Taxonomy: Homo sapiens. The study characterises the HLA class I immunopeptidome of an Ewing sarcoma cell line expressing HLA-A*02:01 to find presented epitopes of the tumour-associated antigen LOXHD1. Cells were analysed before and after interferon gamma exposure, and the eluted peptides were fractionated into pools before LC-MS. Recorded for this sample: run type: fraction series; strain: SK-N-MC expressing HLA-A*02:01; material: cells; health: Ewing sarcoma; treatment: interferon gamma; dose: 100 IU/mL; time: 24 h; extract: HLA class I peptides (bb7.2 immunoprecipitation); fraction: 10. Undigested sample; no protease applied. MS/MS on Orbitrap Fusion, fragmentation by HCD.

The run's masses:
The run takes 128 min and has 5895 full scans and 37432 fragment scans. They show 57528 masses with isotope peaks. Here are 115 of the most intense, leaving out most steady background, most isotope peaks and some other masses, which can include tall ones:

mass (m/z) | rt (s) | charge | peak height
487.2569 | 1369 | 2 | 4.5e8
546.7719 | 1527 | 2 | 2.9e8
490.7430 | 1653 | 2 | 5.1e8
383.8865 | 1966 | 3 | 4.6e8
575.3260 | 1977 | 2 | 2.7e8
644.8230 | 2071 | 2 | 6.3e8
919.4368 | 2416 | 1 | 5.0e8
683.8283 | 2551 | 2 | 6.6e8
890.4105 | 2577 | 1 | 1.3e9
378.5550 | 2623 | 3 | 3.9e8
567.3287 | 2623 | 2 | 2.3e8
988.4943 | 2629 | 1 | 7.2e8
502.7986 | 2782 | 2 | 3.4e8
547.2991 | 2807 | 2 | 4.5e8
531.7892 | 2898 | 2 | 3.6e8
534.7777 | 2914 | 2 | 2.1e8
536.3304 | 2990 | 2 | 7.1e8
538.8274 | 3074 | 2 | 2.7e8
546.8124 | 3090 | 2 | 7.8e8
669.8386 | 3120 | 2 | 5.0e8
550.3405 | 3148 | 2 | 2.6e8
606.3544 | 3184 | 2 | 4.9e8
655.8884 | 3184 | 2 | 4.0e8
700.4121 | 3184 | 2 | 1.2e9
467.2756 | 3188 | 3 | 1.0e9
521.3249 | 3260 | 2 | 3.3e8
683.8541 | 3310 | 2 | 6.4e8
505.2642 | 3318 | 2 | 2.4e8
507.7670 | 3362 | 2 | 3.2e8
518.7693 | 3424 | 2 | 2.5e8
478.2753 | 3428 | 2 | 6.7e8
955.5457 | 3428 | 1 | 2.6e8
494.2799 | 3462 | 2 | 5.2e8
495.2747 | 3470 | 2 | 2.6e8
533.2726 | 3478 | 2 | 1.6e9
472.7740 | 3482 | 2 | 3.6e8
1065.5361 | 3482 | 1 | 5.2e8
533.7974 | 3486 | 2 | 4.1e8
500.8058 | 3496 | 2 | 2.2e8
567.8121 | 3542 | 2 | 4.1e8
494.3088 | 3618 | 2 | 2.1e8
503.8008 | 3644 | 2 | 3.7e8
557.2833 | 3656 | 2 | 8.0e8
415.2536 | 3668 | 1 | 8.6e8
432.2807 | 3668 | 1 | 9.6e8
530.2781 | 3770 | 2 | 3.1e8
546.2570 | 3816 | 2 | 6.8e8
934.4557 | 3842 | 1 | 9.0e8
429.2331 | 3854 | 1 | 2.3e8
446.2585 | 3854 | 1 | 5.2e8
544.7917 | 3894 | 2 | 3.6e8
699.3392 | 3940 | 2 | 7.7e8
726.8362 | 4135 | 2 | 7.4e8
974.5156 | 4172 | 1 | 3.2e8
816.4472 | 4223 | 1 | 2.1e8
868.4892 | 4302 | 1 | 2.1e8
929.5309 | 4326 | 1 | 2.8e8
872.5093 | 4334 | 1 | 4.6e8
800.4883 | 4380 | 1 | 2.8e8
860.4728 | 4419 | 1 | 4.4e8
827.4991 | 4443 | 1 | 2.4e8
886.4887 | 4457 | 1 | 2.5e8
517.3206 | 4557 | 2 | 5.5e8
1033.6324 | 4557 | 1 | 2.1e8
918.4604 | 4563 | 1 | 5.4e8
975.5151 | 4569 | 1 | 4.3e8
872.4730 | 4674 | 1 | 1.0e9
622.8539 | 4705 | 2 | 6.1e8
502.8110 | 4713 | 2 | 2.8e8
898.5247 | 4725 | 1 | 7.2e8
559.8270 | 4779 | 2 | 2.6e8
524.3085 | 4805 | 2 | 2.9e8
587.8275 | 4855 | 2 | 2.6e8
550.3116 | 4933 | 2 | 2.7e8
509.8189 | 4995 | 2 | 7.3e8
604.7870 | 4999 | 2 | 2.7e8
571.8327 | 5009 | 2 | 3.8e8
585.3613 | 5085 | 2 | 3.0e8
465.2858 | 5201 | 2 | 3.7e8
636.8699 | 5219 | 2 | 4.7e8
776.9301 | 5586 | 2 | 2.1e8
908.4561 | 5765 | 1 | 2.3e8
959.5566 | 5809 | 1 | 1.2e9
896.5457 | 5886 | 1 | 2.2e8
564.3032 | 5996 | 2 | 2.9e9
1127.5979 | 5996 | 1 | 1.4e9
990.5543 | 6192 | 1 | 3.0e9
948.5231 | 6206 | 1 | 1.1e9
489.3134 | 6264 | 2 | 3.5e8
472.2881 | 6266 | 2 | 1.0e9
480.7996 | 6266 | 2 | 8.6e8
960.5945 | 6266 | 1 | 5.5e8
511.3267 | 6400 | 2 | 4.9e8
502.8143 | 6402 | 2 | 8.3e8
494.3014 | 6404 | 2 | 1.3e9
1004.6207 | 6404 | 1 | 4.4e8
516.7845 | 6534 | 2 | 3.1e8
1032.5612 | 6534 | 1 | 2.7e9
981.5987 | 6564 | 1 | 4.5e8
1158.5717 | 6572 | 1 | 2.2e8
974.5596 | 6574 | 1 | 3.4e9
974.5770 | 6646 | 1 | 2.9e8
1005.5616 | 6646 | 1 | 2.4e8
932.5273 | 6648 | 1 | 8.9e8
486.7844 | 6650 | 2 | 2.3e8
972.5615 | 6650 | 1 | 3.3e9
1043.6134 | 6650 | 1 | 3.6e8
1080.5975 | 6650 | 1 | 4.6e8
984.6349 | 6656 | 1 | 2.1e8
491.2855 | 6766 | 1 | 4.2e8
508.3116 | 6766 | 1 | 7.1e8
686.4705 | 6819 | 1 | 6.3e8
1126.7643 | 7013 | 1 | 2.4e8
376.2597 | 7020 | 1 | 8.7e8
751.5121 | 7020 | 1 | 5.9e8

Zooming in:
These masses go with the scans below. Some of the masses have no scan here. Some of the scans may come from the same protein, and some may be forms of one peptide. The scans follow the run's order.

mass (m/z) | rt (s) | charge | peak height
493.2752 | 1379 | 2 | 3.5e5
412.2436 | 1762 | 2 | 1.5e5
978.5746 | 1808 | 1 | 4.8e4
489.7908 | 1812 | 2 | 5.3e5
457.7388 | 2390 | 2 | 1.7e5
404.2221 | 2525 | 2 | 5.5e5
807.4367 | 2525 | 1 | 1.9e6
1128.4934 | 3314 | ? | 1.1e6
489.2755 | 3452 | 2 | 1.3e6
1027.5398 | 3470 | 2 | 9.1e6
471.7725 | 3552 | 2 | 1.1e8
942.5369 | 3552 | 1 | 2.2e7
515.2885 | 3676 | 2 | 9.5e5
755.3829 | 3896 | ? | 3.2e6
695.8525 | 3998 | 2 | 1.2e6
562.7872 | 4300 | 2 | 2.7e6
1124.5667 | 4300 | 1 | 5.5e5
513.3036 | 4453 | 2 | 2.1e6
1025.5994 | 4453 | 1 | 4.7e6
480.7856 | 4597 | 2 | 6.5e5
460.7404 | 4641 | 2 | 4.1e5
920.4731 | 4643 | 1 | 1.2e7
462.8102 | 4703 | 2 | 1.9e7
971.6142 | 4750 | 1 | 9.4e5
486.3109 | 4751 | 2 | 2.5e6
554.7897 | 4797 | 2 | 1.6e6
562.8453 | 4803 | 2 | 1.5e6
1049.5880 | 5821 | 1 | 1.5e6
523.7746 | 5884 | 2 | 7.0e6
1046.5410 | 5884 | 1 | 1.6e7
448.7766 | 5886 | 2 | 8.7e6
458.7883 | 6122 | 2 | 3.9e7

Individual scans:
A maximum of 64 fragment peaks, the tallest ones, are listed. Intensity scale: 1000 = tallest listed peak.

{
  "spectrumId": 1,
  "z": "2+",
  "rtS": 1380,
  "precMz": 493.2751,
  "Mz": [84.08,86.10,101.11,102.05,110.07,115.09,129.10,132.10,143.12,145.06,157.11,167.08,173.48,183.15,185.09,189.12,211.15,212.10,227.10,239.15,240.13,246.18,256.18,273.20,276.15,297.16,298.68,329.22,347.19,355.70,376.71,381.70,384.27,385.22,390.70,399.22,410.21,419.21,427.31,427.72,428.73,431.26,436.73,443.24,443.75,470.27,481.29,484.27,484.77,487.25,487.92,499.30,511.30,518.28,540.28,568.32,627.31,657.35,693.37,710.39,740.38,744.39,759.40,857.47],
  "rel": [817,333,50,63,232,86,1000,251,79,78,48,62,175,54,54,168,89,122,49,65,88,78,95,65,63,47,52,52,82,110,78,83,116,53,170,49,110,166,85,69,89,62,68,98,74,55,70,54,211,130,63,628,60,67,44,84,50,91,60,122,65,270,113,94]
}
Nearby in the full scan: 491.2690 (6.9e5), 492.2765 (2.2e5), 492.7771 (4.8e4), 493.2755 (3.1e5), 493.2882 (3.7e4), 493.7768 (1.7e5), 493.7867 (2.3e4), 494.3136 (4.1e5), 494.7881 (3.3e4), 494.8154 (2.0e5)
Fragment annotation:
- y1, 132.10
- y2, 189.12
- y3, 276.15
- y5, 487.25
- b2, 256.18
- b3, 384.27
- b4, 499.30
- b5^2, 298.68
- b6, 710.39
- b6^2, 355.70
- b7^2, 399.22
- b8^2, 427.72
- b2-NH3, 239.15
- b4-H2O, 481.29
- b6-NH3, 693.37
- b6-NH3^2, 347.19
- b7-NH3^2, 390.70
- b8-NH3^2, 419.21
- prec-H2O^2, 484.27
- prec-NH3^2, 484.77
- K-NH3 immonium, 84.08
- L/I immonium, 86.10
- K immonium, 101.11
Likeliest peptide: RVKDPNSGL - very strong
From: Drebrin-like protein (DBNL, Q9UJU6)
Probable co-eluting peptide: KLSPEGQKV/2 at m/z 493.29, with y2 246.18, b3 329.22, y4 431.26, y6 657.35, y7 744.39, y8 857.47

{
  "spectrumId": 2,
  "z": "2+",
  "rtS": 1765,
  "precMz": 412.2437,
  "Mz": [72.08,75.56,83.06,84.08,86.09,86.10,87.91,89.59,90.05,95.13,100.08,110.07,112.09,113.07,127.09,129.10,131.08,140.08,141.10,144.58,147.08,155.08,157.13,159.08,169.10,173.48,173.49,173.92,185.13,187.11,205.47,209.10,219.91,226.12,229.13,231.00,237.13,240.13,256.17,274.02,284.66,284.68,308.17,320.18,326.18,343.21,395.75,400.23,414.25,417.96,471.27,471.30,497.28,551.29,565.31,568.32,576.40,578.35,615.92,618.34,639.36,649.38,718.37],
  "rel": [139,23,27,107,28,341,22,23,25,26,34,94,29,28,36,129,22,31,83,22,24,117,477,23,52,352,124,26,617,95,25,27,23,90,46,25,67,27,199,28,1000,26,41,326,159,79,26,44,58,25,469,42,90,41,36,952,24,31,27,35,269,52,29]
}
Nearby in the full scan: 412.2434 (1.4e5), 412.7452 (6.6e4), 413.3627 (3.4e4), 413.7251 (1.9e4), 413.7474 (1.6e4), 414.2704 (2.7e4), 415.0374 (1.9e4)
Fragment annotation:
- y1, 90.05
- y3, 343.21
- y4, 414.25
- y5, 471.27
- y6, 568.32
- y6^2, 284.66
- y7, 639.36
- y7^2, 320.18
- b2, 185.13
- b3, 256.17
- y2-NH3, 229.13
- y3-NH3, 326.18
- y6-NH3, 551.29
- a2, 157.13
- PG-CO internal, 127.09
- AP-CO internal, 141.10
- PG internal, 155.08
- AP internal, 169.10
- APG internal, 226.12
- L/I immonium, 86.10
- R-NH3 immonium, 112.09
Likeliest peptide: ALAPGAPRA - strong
From: Constitutive coactivator of PPAR-gamma-like protein 2 (FAM120C, Q9NX05)

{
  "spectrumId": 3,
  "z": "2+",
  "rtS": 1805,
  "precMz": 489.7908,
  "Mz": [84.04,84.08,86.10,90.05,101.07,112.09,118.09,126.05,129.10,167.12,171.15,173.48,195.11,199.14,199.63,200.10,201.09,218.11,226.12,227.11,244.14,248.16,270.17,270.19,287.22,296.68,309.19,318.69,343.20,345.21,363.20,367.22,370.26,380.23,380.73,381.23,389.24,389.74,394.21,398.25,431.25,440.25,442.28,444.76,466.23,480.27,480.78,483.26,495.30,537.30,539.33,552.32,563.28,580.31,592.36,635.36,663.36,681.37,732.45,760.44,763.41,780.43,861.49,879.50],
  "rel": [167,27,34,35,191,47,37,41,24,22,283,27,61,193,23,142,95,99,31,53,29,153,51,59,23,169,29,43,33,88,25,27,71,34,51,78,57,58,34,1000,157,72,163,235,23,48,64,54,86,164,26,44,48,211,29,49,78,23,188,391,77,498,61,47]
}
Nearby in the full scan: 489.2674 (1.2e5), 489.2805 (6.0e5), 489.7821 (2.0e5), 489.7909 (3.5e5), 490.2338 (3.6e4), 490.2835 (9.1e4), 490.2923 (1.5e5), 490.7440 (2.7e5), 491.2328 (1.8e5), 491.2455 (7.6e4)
Fragment annotation:
- y1, 118.09
- y3, 343.20
- y4, 440.25
- y5, 537.30
- y7, 780.43
- y8, 879.50
- b2, 199.14
- b4, 442.28
- b5, 539.33
- b5^2, 270.17
- b6^2, 318.69
- b7^2, 367.22
- b8, 861.49
- b8^2, 431.25
- y7-NH3, 763.41
- a2, 171.15
- Q-NH3 immonium, 84.04
- Q immonium, 101.07
- R-NH3 immonium, 112.09
Likeliest peptide: VVSRPPPQV - very strong
From: Myocardin-related transcription factor B (MRTFB, Q9ULH7)
Probable co-eluting peptide: RLQPPPAQA/2 at m/z 489.28, with y1 90.05, y2 218.11, b2 270.19, b3 398.25, y5 483.26, b4 495.30, y6 580.31, b5 592.36, b7 760.44

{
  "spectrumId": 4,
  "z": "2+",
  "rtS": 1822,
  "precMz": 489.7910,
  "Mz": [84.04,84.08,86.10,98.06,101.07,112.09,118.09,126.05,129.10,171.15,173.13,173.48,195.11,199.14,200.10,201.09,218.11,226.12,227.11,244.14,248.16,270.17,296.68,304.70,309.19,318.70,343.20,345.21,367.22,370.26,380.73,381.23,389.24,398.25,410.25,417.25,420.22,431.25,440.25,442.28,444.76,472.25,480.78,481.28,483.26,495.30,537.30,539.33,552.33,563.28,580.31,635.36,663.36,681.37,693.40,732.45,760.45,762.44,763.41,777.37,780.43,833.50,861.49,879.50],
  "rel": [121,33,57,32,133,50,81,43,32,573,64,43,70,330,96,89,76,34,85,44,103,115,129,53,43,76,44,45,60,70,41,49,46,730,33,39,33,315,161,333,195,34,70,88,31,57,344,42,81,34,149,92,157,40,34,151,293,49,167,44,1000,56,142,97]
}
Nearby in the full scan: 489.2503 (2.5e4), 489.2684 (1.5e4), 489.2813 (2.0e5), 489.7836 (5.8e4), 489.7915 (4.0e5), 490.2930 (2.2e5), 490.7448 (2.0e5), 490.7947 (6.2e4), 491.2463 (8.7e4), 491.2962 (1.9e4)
Same precursor as scan 3 and at about the same time. The peaks in common include that scan's b8, b8^2, y1, y3, y4, y5, y7 and y8.
Fragment annotation:
- y1, 118.09
- y3, 343.20
- y4, 440.25
- y5, 537.30
- y6, 693.40
- y7, 780.43
- y8, 879.50
- b2, 199.14
- b4, 442.28
- b5, 539.33
- b5^2, 270.17
- b6^2, 318.70
- b7^2, 367.22
- b8, 861.49
- b8^2, 431.25
- y7-NH3, 763.41
- a2, 171.15
- a8, 833.50
- prec-H2O^2, 480.78
- prec-NH3^2, 481.28
- PP internal, 195.11
- PQ internal, 226.12
- SR internal, 244.14
- PPPQ internal, 420.22
- Q-NH3 immonium, 84.04
- Q immonium, 101.07
- R-NH3 immonium, 112.09
Likeliest peptide: VVSRPPPQV - very strong
From: Myocardin-related transcription factor B (MRTFB, Q9ULH7)
Probable co-eluting peptide: RLQPPPAQA/2 at m/z 489.28, with y2 218.11, b3 398.25, y5 483.26, b4 495.30, y6 580.31, b7 760.45

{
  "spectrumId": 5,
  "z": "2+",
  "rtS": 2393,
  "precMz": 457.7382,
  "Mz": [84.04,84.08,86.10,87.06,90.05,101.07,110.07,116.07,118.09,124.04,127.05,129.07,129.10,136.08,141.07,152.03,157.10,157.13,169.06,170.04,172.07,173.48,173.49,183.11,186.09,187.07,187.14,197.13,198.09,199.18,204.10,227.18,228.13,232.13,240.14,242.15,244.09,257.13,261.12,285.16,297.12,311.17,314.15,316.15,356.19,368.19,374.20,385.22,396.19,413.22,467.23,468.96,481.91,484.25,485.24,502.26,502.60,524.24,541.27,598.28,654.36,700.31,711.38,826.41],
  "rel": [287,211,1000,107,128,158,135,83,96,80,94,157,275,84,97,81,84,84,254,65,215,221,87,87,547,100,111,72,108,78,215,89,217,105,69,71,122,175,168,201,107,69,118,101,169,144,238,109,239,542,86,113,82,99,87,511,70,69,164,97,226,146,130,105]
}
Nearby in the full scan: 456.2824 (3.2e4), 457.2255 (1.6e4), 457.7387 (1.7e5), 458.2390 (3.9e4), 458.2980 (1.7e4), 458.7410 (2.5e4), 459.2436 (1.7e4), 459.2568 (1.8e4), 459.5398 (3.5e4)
Fragment annotation:
- y1, 90.05
- y2, 204.10
- y3, 261.12
- y4, 374.20
- y5, 502.26
- b2, 186.09
- b3, 257.13
- b4, 314.15
- b5, 413.22
- b6, 541.27
- b7, 654.36
- b8, 711.38
- y2-NH3, 187.07
- y3-NH3, 244.09
- y4-H2O, 356.19
- y5-NH3, 485.24
- b2-NH3, 169.06
- b4-NH3, 297.12
- b5-NH3, 396.19
- b6-NH3, 524.24
- a5, 385.22
- AG internal, 129.07
- GV-CO internal, 129.10
- GV internal, 157.10
- GN internal, 172.07
- VQ internal, 228.13
- QI internal, 242.15
- GVQ internal, 285.16
- Q-NH3 immonium, 84.04
- L/I immonium, 86.10
- N immonium, 87.06
- Q immonium, 101.07
Likeliest peptide: GQAGVQIGNA - very strong
From: Tubulin alpha-1B chain (TUBA1B, P68363) (or a close relative)

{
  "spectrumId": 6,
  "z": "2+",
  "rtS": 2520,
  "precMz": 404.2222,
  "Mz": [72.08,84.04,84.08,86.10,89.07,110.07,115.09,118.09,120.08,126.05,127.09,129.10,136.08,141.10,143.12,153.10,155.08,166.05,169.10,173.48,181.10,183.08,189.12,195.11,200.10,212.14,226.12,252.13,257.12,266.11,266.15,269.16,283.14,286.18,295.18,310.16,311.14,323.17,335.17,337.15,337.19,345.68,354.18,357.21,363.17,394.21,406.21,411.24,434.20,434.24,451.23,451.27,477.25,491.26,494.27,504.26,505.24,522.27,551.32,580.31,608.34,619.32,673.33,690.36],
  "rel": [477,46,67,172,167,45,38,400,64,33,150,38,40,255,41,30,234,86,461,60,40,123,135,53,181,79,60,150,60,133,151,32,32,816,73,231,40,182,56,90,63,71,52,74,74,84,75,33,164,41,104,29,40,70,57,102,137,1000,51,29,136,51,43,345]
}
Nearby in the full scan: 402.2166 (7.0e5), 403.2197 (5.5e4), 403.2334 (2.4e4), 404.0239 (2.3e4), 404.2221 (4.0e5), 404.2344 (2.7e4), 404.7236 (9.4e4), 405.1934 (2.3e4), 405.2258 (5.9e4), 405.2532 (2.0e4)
Fragment annotation:
- y1, 118.09
- y2, 189.12
- y3, 286.18
- y4, 357.21
- y6, 551.32
- y7, 608.34
- b2, 200.10
- b3, 257.12
- b4, 354.18
- b5, 451.23
- b6, 522.27
- b7, 619.32
- b8, 690.36
- b2-NH3, 183.08
- b4-NH3, 337.15
- b5-NH3, 434.20
- b6-H2O, 504.26
- b6-NH3, 505.24
- b8-NH3, 673.33
- a6, 494.27
- GP-CO internal, 127.09
- PA-CO internal, 141.10
- GP internal, 155.08
- PA internal, 169.10
- PP internal, 195.11
- GPP internal, 252.13
- PPA internal, 266.15
- QGP internal, 283.14
- GPPA internal, 323.17
- PAPA internal, 337.19
- PPAPA internal, 434.24
- V immonium, 72.08
- Q-NH3 immonium, 84.04
Likeliest peptide: AQGPPAPAV - very strong
From: Protein ZNRD2 (ZNRD2, O60232)

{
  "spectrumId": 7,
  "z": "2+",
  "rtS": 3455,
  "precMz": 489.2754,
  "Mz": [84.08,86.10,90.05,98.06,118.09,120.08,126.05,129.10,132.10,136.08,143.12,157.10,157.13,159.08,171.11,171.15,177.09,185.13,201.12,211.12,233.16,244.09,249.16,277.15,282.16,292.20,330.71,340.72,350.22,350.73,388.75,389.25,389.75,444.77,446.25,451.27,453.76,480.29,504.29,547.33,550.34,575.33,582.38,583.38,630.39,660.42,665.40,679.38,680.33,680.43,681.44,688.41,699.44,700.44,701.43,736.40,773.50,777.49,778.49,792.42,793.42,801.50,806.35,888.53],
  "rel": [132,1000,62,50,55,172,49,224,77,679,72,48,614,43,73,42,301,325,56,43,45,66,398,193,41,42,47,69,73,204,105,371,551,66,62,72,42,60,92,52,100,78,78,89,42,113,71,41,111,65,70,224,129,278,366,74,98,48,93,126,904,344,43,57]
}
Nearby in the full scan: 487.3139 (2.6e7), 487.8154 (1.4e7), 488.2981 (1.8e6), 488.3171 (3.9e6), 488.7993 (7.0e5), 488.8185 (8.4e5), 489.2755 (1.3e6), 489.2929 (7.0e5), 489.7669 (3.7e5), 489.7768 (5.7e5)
Fragment annotation:
- y1, 132.10
- y3, 451.27
- y4, 550.34
- y5, 679.38
- y6, 736.40
- y7, 793.42
- y8^2, 453.76
- b2, 185.13
- a2, 157.13
- GGE internal, 244.09
- L/I immonium, 86.10
- Y immonium, 136.08
Likeliest peptide: ALGGEVYRL - very strong
From: Protein Spindly (SPDL1, Q96EA4)
Probable co-eluting peptide: YIARAILSA/2 at m/z 489.29, with y1 90.05, y2 177.09, b2 277.15, b4 504.29, b5 575.33, y6 630.39, b6 688.41, y7 701.43, b7 801.50, b8 888.53

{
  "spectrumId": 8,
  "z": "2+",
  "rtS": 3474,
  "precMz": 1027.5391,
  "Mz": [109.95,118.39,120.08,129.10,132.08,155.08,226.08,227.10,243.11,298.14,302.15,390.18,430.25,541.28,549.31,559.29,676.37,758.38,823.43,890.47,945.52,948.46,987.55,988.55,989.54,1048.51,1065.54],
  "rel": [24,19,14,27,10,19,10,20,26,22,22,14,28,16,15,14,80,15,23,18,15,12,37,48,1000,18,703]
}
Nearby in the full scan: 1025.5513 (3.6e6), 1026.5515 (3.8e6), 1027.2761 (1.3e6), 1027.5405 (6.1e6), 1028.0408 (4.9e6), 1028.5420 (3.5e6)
Fragment annotation: no assignments
Likeliest peptide: none found

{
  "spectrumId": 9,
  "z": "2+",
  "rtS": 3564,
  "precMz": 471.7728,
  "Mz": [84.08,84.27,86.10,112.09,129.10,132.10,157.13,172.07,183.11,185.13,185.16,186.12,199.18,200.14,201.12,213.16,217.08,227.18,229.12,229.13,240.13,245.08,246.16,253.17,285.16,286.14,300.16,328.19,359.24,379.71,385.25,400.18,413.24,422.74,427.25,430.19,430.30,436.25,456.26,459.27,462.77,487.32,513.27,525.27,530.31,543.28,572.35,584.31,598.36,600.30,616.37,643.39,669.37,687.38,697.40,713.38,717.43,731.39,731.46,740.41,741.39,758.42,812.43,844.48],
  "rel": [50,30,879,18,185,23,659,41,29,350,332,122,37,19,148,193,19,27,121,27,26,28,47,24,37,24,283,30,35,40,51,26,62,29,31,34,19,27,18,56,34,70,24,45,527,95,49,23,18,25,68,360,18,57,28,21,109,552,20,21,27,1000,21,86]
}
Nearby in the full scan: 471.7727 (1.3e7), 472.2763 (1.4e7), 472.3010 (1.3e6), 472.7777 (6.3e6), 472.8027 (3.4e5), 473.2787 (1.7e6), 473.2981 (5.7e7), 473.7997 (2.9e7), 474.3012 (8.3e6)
Fragment annotation:
- y2, 246.16
- y3, 359.24
- y5, 530.31
- y6, 643.39
- y7, 758.42
- y7^2, 379.71
- y8^2, 436.25
- b2, 185.13
- b3, 300.16
- b4, 413.24
- b8^2, 427.25
- y2-NH3, 229.13
- y4-NH3, 456.26
- y5-NH3, 513.27
- y7-H2O, 740.41
- y7-NH3, 741.39
- a2, 157.13
- a4, 385.25
- prec-H2O^2, 462.77
- GN internal, 172.07
- LD-CO internal, 201.12
- LD internal, 229.12
- LGN internal, 285.16
- DLG internal, 286.14
- DLGN internal, 400.18
- L/I immonium, 86.10
- R-NH3 immonium, 112.09
Likeliest peptide: ALDLGNIRA - very strong
From: U6 snRNA-associated Sm-like protein LSm8 (LSM8, O95777)

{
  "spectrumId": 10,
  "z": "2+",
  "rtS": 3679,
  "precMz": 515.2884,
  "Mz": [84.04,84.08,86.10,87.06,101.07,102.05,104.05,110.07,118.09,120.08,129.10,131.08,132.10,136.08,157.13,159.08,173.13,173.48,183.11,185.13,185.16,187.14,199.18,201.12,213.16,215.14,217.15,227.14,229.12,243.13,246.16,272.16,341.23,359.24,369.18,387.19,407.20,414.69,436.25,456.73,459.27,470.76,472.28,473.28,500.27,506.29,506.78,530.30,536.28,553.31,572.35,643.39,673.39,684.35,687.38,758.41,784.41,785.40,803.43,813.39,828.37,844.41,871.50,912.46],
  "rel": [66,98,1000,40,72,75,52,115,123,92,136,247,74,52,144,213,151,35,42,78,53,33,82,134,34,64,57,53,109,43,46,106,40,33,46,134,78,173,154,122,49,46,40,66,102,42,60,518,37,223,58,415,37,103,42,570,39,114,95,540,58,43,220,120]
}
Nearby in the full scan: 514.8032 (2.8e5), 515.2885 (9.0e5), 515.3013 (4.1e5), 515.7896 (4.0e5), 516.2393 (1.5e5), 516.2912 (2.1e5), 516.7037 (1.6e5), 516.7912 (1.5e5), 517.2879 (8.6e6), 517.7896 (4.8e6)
Relative to scan 9, the neutral mass is about 87.03 Da heavier. Shared peaks include that scan's y2, y3, y5, y6, y7 and y8^2. Shifted by that mass, divided by the ion's charge: scan 9's b2 to 272.16 (b3 here), b3 to 387.19 (b4 here), b4 to 500.27 (b5 here), b8^2 to 470.76 (b9^2 here).
Fragment annotation:
- y2, 246.16
- y3, 359.24
- y4, 473.28
- y5, 530.30
- y6, 643.39
- y7, 758.41
- y8, 871.50
- y8^2, 436.25
- b2, 159.08
- b3, 272.16
- b4, 387.19
- b5, 500.27
- b8, 784.41
- b9^2, 470.76
- y3-H2O, 341.23
- b4-H2O, 369.18
- a2, 131.08
- a5, 472.28
- prec-H2O^2, 506.29
- prec-NH3^2, 506.78
- AL-CO internal, 157.13
- AL internal, 185.13
- LD-CO internal, 201.12
- LD internal, 229.12
- L/I immonium, 86.10
- N immonium, 87.06
Likeliest peptide: SALDLGNIRA - very strong
From: U6 snRNA-associated Sm-like protein LSm8 (LSM8, O95777)

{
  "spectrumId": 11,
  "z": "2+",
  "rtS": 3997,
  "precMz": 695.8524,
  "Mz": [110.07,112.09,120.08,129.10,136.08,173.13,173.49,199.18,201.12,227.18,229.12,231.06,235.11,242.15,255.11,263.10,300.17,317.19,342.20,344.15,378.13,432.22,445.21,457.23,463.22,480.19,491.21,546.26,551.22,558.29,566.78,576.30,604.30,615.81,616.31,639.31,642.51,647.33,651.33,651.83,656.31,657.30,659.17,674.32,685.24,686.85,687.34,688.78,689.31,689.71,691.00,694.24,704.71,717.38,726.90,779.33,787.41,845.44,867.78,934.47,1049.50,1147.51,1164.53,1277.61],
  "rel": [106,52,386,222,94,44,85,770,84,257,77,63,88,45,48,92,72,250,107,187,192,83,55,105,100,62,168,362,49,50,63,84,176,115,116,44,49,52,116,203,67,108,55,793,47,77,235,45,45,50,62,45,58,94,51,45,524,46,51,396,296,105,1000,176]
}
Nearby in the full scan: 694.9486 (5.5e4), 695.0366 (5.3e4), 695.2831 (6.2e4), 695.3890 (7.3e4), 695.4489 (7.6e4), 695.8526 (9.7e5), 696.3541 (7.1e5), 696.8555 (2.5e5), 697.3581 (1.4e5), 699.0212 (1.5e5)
Fragment annotation:
- y3, 317.19
- y4, 432.22
- y5, 546.26
- y6, 674.32
- y7, 787.41
- y8, 934.47
- y9, 1049.50
- y10, 1164.53
- y11, 1277.61
- y11^2, 639.31
- b2, 227.18
- b3, 342.20
- b4, 457.23
- b5, 604.30
- b6, 717.38
- b7, 845.44
- b10^2, 615.81
- b11^2, 651.33
- y3-NH3, 300.17
- y6-H2O, 656.31
- y6-NH3, 657.30
- y10-NH3, 1147.51
- a2, 199.18
- a5, 576.30
- prec-H2O^2, 686.85
- prec-NH3^2, 687.34
- LD-CO internal, 201.12
- LD internal, 229.12
- DD internal, 231.06
- DF-CO internal, 235.11
- IQ internal, 242.15
- DF internal, 263.10
- LDD internal, 344.15
- DDF internal, 378.13
- LDDF internal, 491.21
- R-NH3 immonium, 112.09
- F immonium, 120.08
- b10^2 isotope, 616.31
Likeliest peptide: ILDDFIQNDRAA - very strong
From: ATP-dependent RNA helicase A (DHX9, Q08211)

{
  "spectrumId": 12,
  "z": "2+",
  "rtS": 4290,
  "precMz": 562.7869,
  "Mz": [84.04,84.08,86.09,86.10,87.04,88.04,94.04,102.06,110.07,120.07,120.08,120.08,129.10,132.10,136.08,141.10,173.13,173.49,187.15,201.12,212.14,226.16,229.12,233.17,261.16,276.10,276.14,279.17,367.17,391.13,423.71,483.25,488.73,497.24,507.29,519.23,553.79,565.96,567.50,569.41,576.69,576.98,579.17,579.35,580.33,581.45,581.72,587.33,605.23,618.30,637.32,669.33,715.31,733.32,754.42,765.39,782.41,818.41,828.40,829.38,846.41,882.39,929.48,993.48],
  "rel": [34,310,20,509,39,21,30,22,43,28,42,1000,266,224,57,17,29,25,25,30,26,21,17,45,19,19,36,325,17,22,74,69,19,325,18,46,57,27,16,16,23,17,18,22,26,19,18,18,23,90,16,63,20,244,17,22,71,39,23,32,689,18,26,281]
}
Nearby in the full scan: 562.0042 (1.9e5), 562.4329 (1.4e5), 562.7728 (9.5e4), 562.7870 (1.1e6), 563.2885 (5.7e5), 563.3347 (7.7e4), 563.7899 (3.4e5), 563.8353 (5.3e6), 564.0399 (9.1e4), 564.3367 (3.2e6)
Fragment annotation:
- y1, 132.10
- y2, 279.17
- y4, 507.29
- b2, 276.14
- b4, 519.23
- b5, 618.30
- b6, 733.32
- b6^2, 367.17
- b7, 846.41
- b7^2, 423.71
- b8, 993.48
- b8^2, 497.24
- y2-H2O, 261.16
- b2-CH4SO, 212.14
- b6-CH4SO, 669.33
- b6-H2O, 715.31
- b7-CH4SO, 782.41
- b7-H2O, 828.40
- b7-NH3, 829.38
- b8-CH4SO, 929.48
- b8-NH3^2, 488.73
- a7, 818.41
- prec-H2O^2, 553.79
- DL-CO internal, 201.12
- DL internal, 229.12
- M(+15.99)Q internal, 276.10
- M(+15.99)QD internal, 391.13
- Q-NH3 immonium, 84.04
- K-NH3 immonium, 84.08
- L/I immonium, 86.10
- D immonium, 88.04
- F immonium, 120.08
Likeliest peptide: KM(+15.99)QDVDLFI - very strong
From: O-phosphoseryl-tRNA(Sec) selenium transferase (SEPSECS, Q9HD40)

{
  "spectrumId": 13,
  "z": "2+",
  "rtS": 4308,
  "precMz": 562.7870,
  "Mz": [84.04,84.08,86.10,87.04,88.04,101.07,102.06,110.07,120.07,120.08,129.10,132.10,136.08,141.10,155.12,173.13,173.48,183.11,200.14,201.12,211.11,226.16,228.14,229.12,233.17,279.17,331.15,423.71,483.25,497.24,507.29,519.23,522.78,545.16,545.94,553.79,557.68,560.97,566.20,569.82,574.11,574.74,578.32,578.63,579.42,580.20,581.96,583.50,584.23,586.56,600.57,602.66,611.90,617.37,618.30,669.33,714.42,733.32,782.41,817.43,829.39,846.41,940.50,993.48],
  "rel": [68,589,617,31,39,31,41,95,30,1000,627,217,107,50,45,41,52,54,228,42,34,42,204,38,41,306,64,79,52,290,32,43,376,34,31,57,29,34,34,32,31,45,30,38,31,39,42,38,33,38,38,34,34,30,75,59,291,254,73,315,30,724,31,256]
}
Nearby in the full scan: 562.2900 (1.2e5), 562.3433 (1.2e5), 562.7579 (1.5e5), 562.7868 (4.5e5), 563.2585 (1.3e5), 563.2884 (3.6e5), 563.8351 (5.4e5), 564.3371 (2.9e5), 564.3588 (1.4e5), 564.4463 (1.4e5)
Same precursor as scan 12 and at about the same time. Shared peaks include that scan's b6, b7, b7^2, b8, b8^2, y1, y2 and y4.
Fragment annotation:
- y1, 132.10
- y2, 279.17
- y4, 507.29
- b4, 519.23
- b5, 618.30
- b6, 733.32
- b7, 846.41
- b7^2, 423.71
- b8, 993.48
- b8^2, 497.24
- b6-CH4SO, 669.33
- b7-CH4SO, 782.41
- b7-NH3, 829.39
- prec-H2O^2, 553.79
- DL-CO internal, 201.12
- DL internal, 229.12
- Q-NH3 immonium, 84.04
- K-NH3 immonium, 84.08
- L/I immonium, 86.10
- D immonium, 88.04
- Q immonium, 101.07
- F immonium, 120.08
Likeliest peptide: KM(+15.99)QDVDLFI - very strong
From: O-phosphoseryl-tRNA(Sec) selenium transferase (SEPSECS, Q9HD40)

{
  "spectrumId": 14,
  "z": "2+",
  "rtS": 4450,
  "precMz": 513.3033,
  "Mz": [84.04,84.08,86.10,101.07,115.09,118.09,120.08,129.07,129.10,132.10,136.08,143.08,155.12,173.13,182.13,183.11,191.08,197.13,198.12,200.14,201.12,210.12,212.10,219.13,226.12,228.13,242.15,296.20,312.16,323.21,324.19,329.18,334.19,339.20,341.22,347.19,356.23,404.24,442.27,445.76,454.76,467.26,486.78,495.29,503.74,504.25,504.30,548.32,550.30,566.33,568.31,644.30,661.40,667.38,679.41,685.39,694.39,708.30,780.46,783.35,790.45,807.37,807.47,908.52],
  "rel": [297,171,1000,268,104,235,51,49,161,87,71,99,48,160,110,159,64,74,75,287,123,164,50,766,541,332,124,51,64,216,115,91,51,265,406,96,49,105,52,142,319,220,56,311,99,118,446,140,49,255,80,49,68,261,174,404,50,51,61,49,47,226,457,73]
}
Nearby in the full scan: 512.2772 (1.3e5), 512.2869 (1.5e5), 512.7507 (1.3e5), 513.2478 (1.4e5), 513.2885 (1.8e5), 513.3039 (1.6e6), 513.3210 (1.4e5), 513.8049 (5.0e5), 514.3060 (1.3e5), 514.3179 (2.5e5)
Fragment annotation:
- y1, 118.09
- y2, 219.13
- y3, 347.19
- y6, 685.39
- b2, 228.13
- b3, 341.22
- b5, 566.33
- b6, 679.41
- b7, 807.47
- b8, 908.52
- y2-H2O, 201.12
- y3-H2O, 329.18
- y4-H2O, 442.27
- y6-H2O, 667.38
- y7-H2O, 780.46
- b2-H2O, 210.12
- b3-H2O, 323.21
- b3-NH3, 324.19
- b5-H2O, 548.32
- b6-H2O, 661.40
- b7-NH3, 790.45
- a1, 101.07
- a2, 200.14
- prec-H2O^2, 504.30
- PQ-CO internal, 198.12
- PQ internal, 226.12
- QL internal, 242.15
- IPQ internal, 339.20
- PQLQ internal, 467.26
- PQLQT internal, 568.31
- Q-NH3 immonium, 84.04
- L/I immonium, 86.10
Likeliest peptide: QVIPQLQTV - very strong
From: Transcription factor Sp4 (SP4, Q02446)

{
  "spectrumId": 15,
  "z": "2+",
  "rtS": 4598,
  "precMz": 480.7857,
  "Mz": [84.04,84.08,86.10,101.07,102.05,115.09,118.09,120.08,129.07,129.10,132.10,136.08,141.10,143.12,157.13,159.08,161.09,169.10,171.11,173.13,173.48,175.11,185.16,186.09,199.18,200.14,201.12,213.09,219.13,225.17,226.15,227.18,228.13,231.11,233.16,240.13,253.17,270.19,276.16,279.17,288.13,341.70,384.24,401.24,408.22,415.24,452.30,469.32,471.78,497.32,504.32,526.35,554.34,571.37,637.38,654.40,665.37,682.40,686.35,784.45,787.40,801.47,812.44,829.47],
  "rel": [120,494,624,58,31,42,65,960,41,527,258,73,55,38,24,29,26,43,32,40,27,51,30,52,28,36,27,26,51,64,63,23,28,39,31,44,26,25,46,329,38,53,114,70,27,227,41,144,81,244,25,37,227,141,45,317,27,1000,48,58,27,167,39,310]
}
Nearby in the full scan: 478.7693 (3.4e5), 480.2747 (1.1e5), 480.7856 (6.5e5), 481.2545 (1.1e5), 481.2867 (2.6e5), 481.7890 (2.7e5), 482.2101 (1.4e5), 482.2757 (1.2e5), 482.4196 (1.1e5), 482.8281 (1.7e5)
Fragment annotation:
- y1, 132.10
- y2, 279.17
- b2, 270.19
- b4, 384.24
- b5, 497.32
- b6, 554.34
- b7, 682.40
- b7^2, 341.70
- b8, 829.47
- b8^2, 415.24
- b2-NH3, 253.17
- b7-NH3, 665.37
- b8-NH3, 812.44
- a5, 469.32
- a6, 526.35
- a7, 654.40
- a8, 801.47
- prec-H2O^2, 471.78
- LG-CO internal, 143.12
- LG internal, 171.11
- GQ internal, 186.09
- LGG internal, 228.13
- Q-NH3 immonium, 84.04
- L/I immonium, 86.10
- Q immonium, 101.07
- F immonium, 120.08
Likeliest peptide: RLGGIGQFL - very strong
From: ATP-dependent RNA helicase A (DHX9, Q08211)

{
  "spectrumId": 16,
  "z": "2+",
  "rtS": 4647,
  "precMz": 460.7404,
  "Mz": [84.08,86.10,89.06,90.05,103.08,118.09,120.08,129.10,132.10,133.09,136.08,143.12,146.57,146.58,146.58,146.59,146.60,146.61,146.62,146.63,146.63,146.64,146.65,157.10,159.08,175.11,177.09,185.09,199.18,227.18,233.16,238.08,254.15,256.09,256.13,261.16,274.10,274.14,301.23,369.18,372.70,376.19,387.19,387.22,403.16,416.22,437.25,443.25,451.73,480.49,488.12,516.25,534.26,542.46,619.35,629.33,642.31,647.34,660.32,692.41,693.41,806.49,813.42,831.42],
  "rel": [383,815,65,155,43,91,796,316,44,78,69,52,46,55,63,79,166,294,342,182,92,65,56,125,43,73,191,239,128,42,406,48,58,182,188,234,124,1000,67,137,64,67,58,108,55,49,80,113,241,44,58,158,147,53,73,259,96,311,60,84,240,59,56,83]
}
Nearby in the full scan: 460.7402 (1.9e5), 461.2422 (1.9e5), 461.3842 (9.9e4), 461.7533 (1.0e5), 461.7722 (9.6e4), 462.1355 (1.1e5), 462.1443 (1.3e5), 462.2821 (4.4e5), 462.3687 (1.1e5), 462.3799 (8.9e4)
Fragment annotation:
- y1, 90.05
- y2, 177.09
- y3, 274.14
- y4, 387.22
- y7, 660.32
- b2, 261.16
- b3, 376.19
- b5, 534.26
- b6, 647.34
- b8, 831.42
- y2-H2O, 159.08
- y3-H2O, 256.13
- y7-H2O, 642.31
- b5-H2O, 516.25
- b6-H2O, 629.33
- b8-H2O, 813.42
- a2, 233.16
- a6, 619.35
- prec-H2O^2, 451.73
- PS-CO internal, 157.10
- PS internal, 185.09
- DGT-H2O internal, 256.09
- DGT internal, 274.10
- LDGT internal, 387.19
- L/I immonium, 86.10
- F immonium, 120.08
Likeliest peptide: FLDGTLPSA - very strong
From: Myocardin-related transcription factor B (MRTFB, Q9ULH7)

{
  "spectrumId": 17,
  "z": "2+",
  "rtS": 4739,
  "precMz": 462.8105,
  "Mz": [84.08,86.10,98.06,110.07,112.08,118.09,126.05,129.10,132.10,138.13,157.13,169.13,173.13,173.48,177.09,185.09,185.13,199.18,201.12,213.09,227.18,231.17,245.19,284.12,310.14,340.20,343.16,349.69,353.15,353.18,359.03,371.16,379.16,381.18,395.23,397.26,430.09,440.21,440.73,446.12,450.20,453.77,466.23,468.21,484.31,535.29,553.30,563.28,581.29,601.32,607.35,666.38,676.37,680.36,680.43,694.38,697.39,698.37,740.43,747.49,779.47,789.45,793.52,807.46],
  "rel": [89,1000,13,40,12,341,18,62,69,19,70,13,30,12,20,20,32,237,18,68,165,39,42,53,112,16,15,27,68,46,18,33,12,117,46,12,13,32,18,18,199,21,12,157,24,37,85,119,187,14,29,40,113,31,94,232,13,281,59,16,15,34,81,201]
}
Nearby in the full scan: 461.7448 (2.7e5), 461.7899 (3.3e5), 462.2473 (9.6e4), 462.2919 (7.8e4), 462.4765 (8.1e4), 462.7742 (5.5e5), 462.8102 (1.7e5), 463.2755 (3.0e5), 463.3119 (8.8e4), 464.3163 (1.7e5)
Fragment annotation:
- y1, 132.10
- y2, 245.19
- b4, 484.31
- b6, 680.43
- b7, 793.52
- b7^2, 397.26
- y2-H2O, 227.18
- K-NH3 immonium, 84.08
- L/I immonium, 86.10
Likeliest peptide: KLLEPVLL - moderate or KELLPVLI - very weak
From: Small ribosomal subunit protein uS9 (RPS16, P62249), if the peptide is right

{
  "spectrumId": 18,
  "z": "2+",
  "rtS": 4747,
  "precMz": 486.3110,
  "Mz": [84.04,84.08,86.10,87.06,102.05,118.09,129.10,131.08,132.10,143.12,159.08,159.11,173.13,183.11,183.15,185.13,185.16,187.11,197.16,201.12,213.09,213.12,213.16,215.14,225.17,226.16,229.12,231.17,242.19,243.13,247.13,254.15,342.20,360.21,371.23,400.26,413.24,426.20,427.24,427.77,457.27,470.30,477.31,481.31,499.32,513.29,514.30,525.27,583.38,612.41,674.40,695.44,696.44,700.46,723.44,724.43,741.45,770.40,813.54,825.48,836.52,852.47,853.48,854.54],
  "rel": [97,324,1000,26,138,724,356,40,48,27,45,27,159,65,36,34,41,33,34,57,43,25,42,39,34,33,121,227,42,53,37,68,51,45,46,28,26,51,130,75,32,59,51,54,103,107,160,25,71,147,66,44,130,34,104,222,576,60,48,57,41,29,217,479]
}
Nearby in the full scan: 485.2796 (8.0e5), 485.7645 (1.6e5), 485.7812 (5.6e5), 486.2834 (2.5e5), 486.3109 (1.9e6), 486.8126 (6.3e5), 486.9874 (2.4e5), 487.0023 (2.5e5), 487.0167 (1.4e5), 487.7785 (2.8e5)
Fragment annotation:
- y1, 118.09
- y2, 231.17
- y3, 360.21
- y6, 700.46
- y7, 813.54
- b2, 159.08
- b4, 400.26
- b5, 499.32
- b6, 612.41
- b7, 741.45
- b7^2, 371.23
- b8, 854.54
- b8^2, 427.77
- y2-H2O, 213.16
- y3-H2O, 342.20
- b3-H2O, 254.15
- b5-H2O, 481.31
- b7-H2O, 723.44
- b8-H2O, 836.52
- a2, 131.08
- prec-H2O^2, 477.31
- TI internal, 215.14
- IK internal, 242.19
- LE internal, 243.13
- KVLE internal, 470.30
- E-H2O immonium, 84.04
- K-NH3 immonium, 84.08
- L/I immonium, 86.10
- E immonium, 102.05
Likeliest peptide: GTIKVLELV - very strong
From: E3 ubiquitin-protein ligase COP1 (COP1, Q8NHY2)

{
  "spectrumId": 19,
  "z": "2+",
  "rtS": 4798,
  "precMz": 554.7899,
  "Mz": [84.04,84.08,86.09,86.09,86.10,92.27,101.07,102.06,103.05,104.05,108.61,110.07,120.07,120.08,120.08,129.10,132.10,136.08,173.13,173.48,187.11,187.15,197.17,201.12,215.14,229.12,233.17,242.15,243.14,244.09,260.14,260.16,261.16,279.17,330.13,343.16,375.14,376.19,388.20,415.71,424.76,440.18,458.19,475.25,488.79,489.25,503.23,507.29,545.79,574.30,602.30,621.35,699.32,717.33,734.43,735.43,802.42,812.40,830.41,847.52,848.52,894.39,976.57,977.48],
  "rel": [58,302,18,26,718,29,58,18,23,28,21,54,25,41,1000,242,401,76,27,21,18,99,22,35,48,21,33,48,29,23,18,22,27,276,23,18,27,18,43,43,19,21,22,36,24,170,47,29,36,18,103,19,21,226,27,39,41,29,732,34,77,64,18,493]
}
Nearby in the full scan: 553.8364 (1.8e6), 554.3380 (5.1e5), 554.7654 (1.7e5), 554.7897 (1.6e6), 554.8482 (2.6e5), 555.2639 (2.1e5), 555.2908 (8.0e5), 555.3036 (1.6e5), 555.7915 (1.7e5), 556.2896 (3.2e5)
Against scan 12, this peptide measures about 15.99 Da lighter. Shared peaks include that scan's y1, y2 and y4. Moved by the same mass: scan 12's b2 to 260.14, b4 to 503.23, b5 to 602.30, b6 to 717.33, b7 to 830.41.
Fragment annotation:
- y1, 132.10
- y2, 279.17
- y4, 507.29
- b2, 260.14
- b3, 388.20
- b4, 503.23
- b5, 602.30
- b6, 717.33
- b7, 830.41
- b7^2, 415.71
- b8, 977.48
- b8^2, 489.25
- y2-H2O, 261.16
- b6-H2O, 699.32
- b7-H2O, 812.40
- a5, 574.30
- a7, 802.42
- prec-H2O^2, 545.79
- DL-CO internal, 201.12
- DL internal, 229.12
- QD internal, 244.09
- DVD internal, 330.13
- QDV internal, 343.16
- MQD internal, 375.14
- DLF internal, 376.19
- QDVD internal, 458.19
- Q-NH3 immonium, 84.04
- K-NH3 immonium, 84.08
- L/I immonium, 86.10
- Q immonium, 101.07
- M immonium, 104.05
- F immonium, 120.08
Likeliest peptide: KMQDVDLFI - very strong
From: O-phosphoseryl-tRNA(Sec) selenium transferase (SEPSECS, Q9HD40)

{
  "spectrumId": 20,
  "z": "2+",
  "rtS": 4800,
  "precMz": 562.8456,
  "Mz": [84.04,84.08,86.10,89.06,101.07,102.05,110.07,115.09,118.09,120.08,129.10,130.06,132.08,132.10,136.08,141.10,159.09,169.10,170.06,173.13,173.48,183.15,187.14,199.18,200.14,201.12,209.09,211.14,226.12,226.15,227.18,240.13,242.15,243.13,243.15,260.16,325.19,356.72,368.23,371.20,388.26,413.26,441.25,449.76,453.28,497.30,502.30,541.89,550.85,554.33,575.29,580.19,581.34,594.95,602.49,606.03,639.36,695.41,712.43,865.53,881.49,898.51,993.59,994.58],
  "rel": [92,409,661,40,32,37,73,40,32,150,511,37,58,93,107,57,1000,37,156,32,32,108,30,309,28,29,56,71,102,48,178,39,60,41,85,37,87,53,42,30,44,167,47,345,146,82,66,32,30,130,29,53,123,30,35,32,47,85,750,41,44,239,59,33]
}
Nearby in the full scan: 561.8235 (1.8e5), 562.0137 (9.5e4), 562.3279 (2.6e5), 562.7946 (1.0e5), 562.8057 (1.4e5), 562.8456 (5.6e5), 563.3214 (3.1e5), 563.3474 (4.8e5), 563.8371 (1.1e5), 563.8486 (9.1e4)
Fragment annotation:
- y1, 132.10
- y2, 260.16
- y3, 388.26
- y4, 502.30
- y6, 712.43
- y6^2, 356.72
- y7, 898.51
- y7^2, 449.76
- b2, 227.18
- b3, 413.26
- b7, 865.53
- b8, 993.59
- b8^2, 497.30
- y2-H2O, 242.15
- y2-NH3, 243.13
- y6-NH3, 695.41
- y7-NH3, 881.49
- y7-NH3^2, 441.25
- y8-NH3, 994.58
- a2, 199.18
- prec-NH3^2, 554.33
- PI-CO internal, 183.15
- PI internal, 211.14
- NK internal, 243.15
- PIN internal, 325.19
- NKQ internal, 371.20
- PINK internal, 453.28
- PINKQ internal, 581.34
- Q-NH3 immonium, 84.04
- K-NH3 immonium, 84.08
- L/I immonium, 86.10
- Q immonium, 101.07
- W immonium, 159.09
Likeliest peptide: LLWPINKQL - very strong
From: 1-acyl-sn-glycerol-3-phosphate acyltransferase delta (AGPAT4, Q9NRZ5)

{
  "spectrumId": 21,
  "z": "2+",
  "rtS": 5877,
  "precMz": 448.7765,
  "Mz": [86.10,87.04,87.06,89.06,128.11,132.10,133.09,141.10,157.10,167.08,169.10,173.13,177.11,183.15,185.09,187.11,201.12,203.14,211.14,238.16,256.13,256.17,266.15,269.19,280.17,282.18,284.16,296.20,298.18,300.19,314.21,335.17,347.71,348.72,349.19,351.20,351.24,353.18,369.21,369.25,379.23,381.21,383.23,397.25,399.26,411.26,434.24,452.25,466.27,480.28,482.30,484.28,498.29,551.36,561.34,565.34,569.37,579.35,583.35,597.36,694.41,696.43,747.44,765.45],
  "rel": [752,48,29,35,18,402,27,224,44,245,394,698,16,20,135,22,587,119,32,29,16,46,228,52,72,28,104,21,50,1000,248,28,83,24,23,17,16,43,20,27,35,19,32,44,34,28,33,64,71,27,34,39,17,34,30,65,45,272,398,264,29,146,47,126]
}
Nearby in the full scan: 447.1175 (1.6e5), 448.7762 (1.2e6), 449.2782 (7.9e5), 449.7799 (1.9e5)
Fragment annotation:
- y1, 132.10
- y2, 203.14
- y4, 397.25
- y7, 696.43
- b2, 201.12
- b3, 300.19
- b6, 597.36
- b7, 694.41
- b8, 765.45
- y4-H2O, 379.23
- b3-H2O, 282.18
- b4-H2O, 369.21
- b5-H2O, 482.30
- b6-H2O, 579.35
- b8-H2O, 747.44
- a2, 173.13
- a6, 569.37
- PA-CO internal, 141.10
- PA internal, 169.10
- IP-CO internal, 183.15
- VS internal, 187.11
- IP internal, 211.14
- PPA internal, 266.15
- SIP-H2O internal, 280.17
- SIP internal, 298.18
- L/I immonium, 86.10
Likeliest peptide: SLVSIPPAL - moderate or SVLPSLPAI - very weak

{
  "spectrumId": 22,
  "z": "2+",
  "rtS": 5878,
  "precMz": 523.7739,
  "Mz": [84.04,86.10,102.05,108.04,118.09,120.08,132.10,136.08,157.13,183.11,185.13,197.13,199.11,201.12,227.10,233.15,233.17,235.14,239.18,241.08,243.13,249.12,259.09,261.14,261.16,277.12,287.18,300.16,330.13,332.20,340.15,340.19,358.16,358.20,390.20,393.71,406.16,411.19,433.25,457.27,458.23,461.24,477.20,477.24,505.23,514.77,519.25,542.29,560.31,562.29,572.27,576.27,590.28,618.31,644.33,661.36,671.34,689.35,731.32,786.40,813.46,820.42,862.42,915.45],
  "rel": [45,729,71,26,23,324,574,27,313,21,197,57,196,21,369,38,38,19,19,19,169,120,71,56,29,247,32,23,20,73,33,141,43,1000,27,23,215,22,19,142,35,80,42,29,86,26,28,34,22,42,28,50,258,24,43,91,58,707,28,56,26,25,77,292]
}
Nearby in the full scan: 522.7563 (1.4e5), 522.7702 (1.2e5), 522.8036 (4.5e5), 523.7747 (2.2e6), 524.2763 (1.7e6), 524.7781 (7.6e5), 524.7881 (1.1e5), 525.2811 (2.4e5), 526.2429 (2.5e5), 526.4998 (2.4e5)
Fragment annotation:
- y1, 132.10
- y2, 261.14
- y3, 358.20
- y4, 457.27
- y7, 862.42
- b2, 185.13
- b3, 332.20
- b4, 461.24
- b5, 590.28
- b6, 689.35
- b7, 786.40
- b8, 915.45
- y2-H2O, 243.13
- y3-H2O, 340.19
- b5-H2O, 572.27
- b6-H2O, 671.34
- a2, 157.13
- a4, 433.25
- a5, 562.29
- a6, 661.36
- prec-H2O^2, 514.77
- VP internal, 197.13
- PE-CO internal, 199.11
- PE internal, 227.10
- LF-CO internal, 233.17
- EE-H2O internal, 241.08
- FE-CO internal, 249.12
- EE internal, 259.09
- LF internal, 261.16
- FE internal, 277.12
- EEV-H2O internal, 340.15
- EEV internal, 358.16
- LFE internal, 390.20
- FEE internal, 406.16
- FEEV internal, 505.23
- LFEE internal, 519.25
- E-H2O immonium, 84.04
- L/I immonium, 86.10
- E immonium, 102.05
- F immonium, 120.08
Likeliest peptide: ALFEEVPEL - very strong
From: Bifunctional purine biosynthesis protein ATIC (ATIC, P31939)

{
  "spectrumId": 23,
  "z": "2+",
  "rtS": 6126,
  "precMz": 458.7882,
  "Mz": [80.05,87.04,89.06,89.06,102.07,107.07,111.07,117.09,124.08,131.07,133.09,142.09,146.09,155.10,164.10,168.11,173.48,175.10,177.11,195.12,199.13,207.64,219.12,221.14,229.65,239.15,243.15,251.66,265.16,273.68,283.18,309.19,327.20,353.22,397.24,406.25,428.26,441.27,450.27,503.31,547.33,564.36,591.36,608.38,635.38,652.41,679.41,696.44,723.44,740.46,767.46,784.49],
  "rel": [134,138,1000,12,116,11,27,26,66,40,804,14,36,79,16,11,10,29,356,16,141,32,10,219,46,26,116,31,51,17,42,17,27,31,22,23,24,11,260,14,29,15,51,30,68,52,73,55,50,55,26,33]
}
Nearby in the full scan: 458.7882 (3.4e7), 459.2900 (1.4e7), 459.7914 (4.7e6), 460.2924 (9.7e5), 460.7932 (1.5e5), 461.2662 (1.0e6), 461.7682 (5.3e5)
Fragment annotation: no assignments
Likeliest peptide: none found

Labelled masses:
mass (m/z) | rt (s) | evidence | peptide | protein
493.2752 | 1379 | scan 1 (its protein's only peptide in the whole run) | RVKDPNSGL | DBNL (rests on one peptide)
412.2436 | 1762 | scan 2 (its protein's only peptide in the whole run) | ALAPGAPRA | FAM120C (rests on one peptide)
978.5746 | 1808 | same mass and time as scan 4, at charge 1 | VVSRPPPQV | MRTFB
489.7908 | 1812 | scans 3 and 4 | VVSRPPPQV | MRTFB
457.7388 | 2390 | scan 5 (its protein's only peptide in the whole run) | GQAGVQIGNA | TUBA1B (or a close relative) (rests on one peptide)
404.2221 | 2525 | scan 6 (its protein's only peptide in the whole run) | AQGPPAPAV | ZNRD2 (rests on one peptide)
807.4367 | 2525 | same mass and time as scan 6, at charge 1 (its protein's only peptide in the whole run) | AQGPPAPAV | ZNRD2 (rests on one peptide)
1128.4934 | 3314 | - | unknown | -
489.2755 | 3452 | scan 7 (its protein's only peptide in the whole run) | ALGGEVYRL | SPDL1 (rests on one peptide)
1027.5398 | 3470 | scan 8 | unknown | -
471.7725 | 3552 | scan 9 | ALDLGNIRA | LSM8
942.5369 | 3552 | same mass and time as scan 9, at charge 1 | ALDLGNIRA | LSM8
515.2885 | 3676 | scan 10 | SALDLGNIRA | LSM8
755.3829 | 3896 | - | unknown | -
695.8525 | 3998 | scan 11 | ILDDFIQNDRAA | DHX9
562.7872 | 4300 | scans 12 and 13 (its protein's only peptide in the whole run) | KM(+15.99)QDVDLFI | SEPSECS (rests on one peptide)
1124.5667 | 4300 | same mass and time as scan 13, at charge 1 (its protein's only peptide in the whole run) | KM(+15.99)QDVDLFI | SEPSECS (rests on one peptide)
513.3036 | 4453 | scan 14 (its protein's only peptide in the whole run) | QVIPQLQTV | SP4 (rests on one peptide)
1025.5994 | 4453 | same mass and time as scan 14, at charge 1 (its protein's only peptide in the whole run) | QVIPQLQTV | SP4 (rests on one peptide)
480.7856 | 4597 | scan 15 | RLGGIGQFL | DHX9
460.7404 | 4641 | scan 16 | FLDGTLPSA | MRTFB
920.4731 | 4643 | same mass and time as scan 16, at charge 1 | FLDGTLPSA | MRTFB
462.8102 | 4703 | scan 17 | KLLEPVLL (uncertain) | RPS16, if the peptide is right
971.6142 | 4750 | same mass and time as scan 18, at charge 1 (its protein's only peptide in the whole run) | GTIKVLELV | COP1 (rests on one peptide)
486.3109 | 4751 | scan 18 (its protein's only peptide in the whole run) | GTIKVLELV | COP1 (rests on one peptide)
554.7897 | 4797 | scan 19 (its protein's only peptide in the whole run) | KMQDVDLFI | SEPSECS (rests on one peptide)
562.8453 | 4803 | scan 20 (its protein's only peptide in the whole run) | LLWPINKQL | AGPAT4 (rests on one peptide)
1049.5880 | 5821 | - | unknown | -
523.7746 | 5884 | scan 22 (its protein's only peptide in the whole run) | ALFEEVPEL | ATIC (rests on one peptide)
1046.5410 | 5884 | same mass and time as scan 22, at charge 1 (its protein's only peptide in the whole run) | ALFEEVPEL | ATIC (rests on one peptide)
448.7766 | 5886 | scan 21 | SLVSIPPAL (uncertain) | -
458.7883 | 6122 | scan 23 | unknown | -

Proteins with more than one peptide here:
- Scans 3, 4 and 16: 2 peptides of Myocardin-related transcription factor B (MRTFB, Q9ULH7). These scans cover residues 941-949 and 974-982 of its 1088 residues.
- Scans 9 and 10: 2 peptides of U6 snRNA-associated Sm-like protein LSm8 (LSM8, O95777). These scans cover residues 79-88 of its 96 residues.
- Scans 11 and 15: 2 peptides of ATP-dependent RNA helicase A (DHX9, Q08211). These scans cover residues 425-436 and 809-817 of its 1270 residues.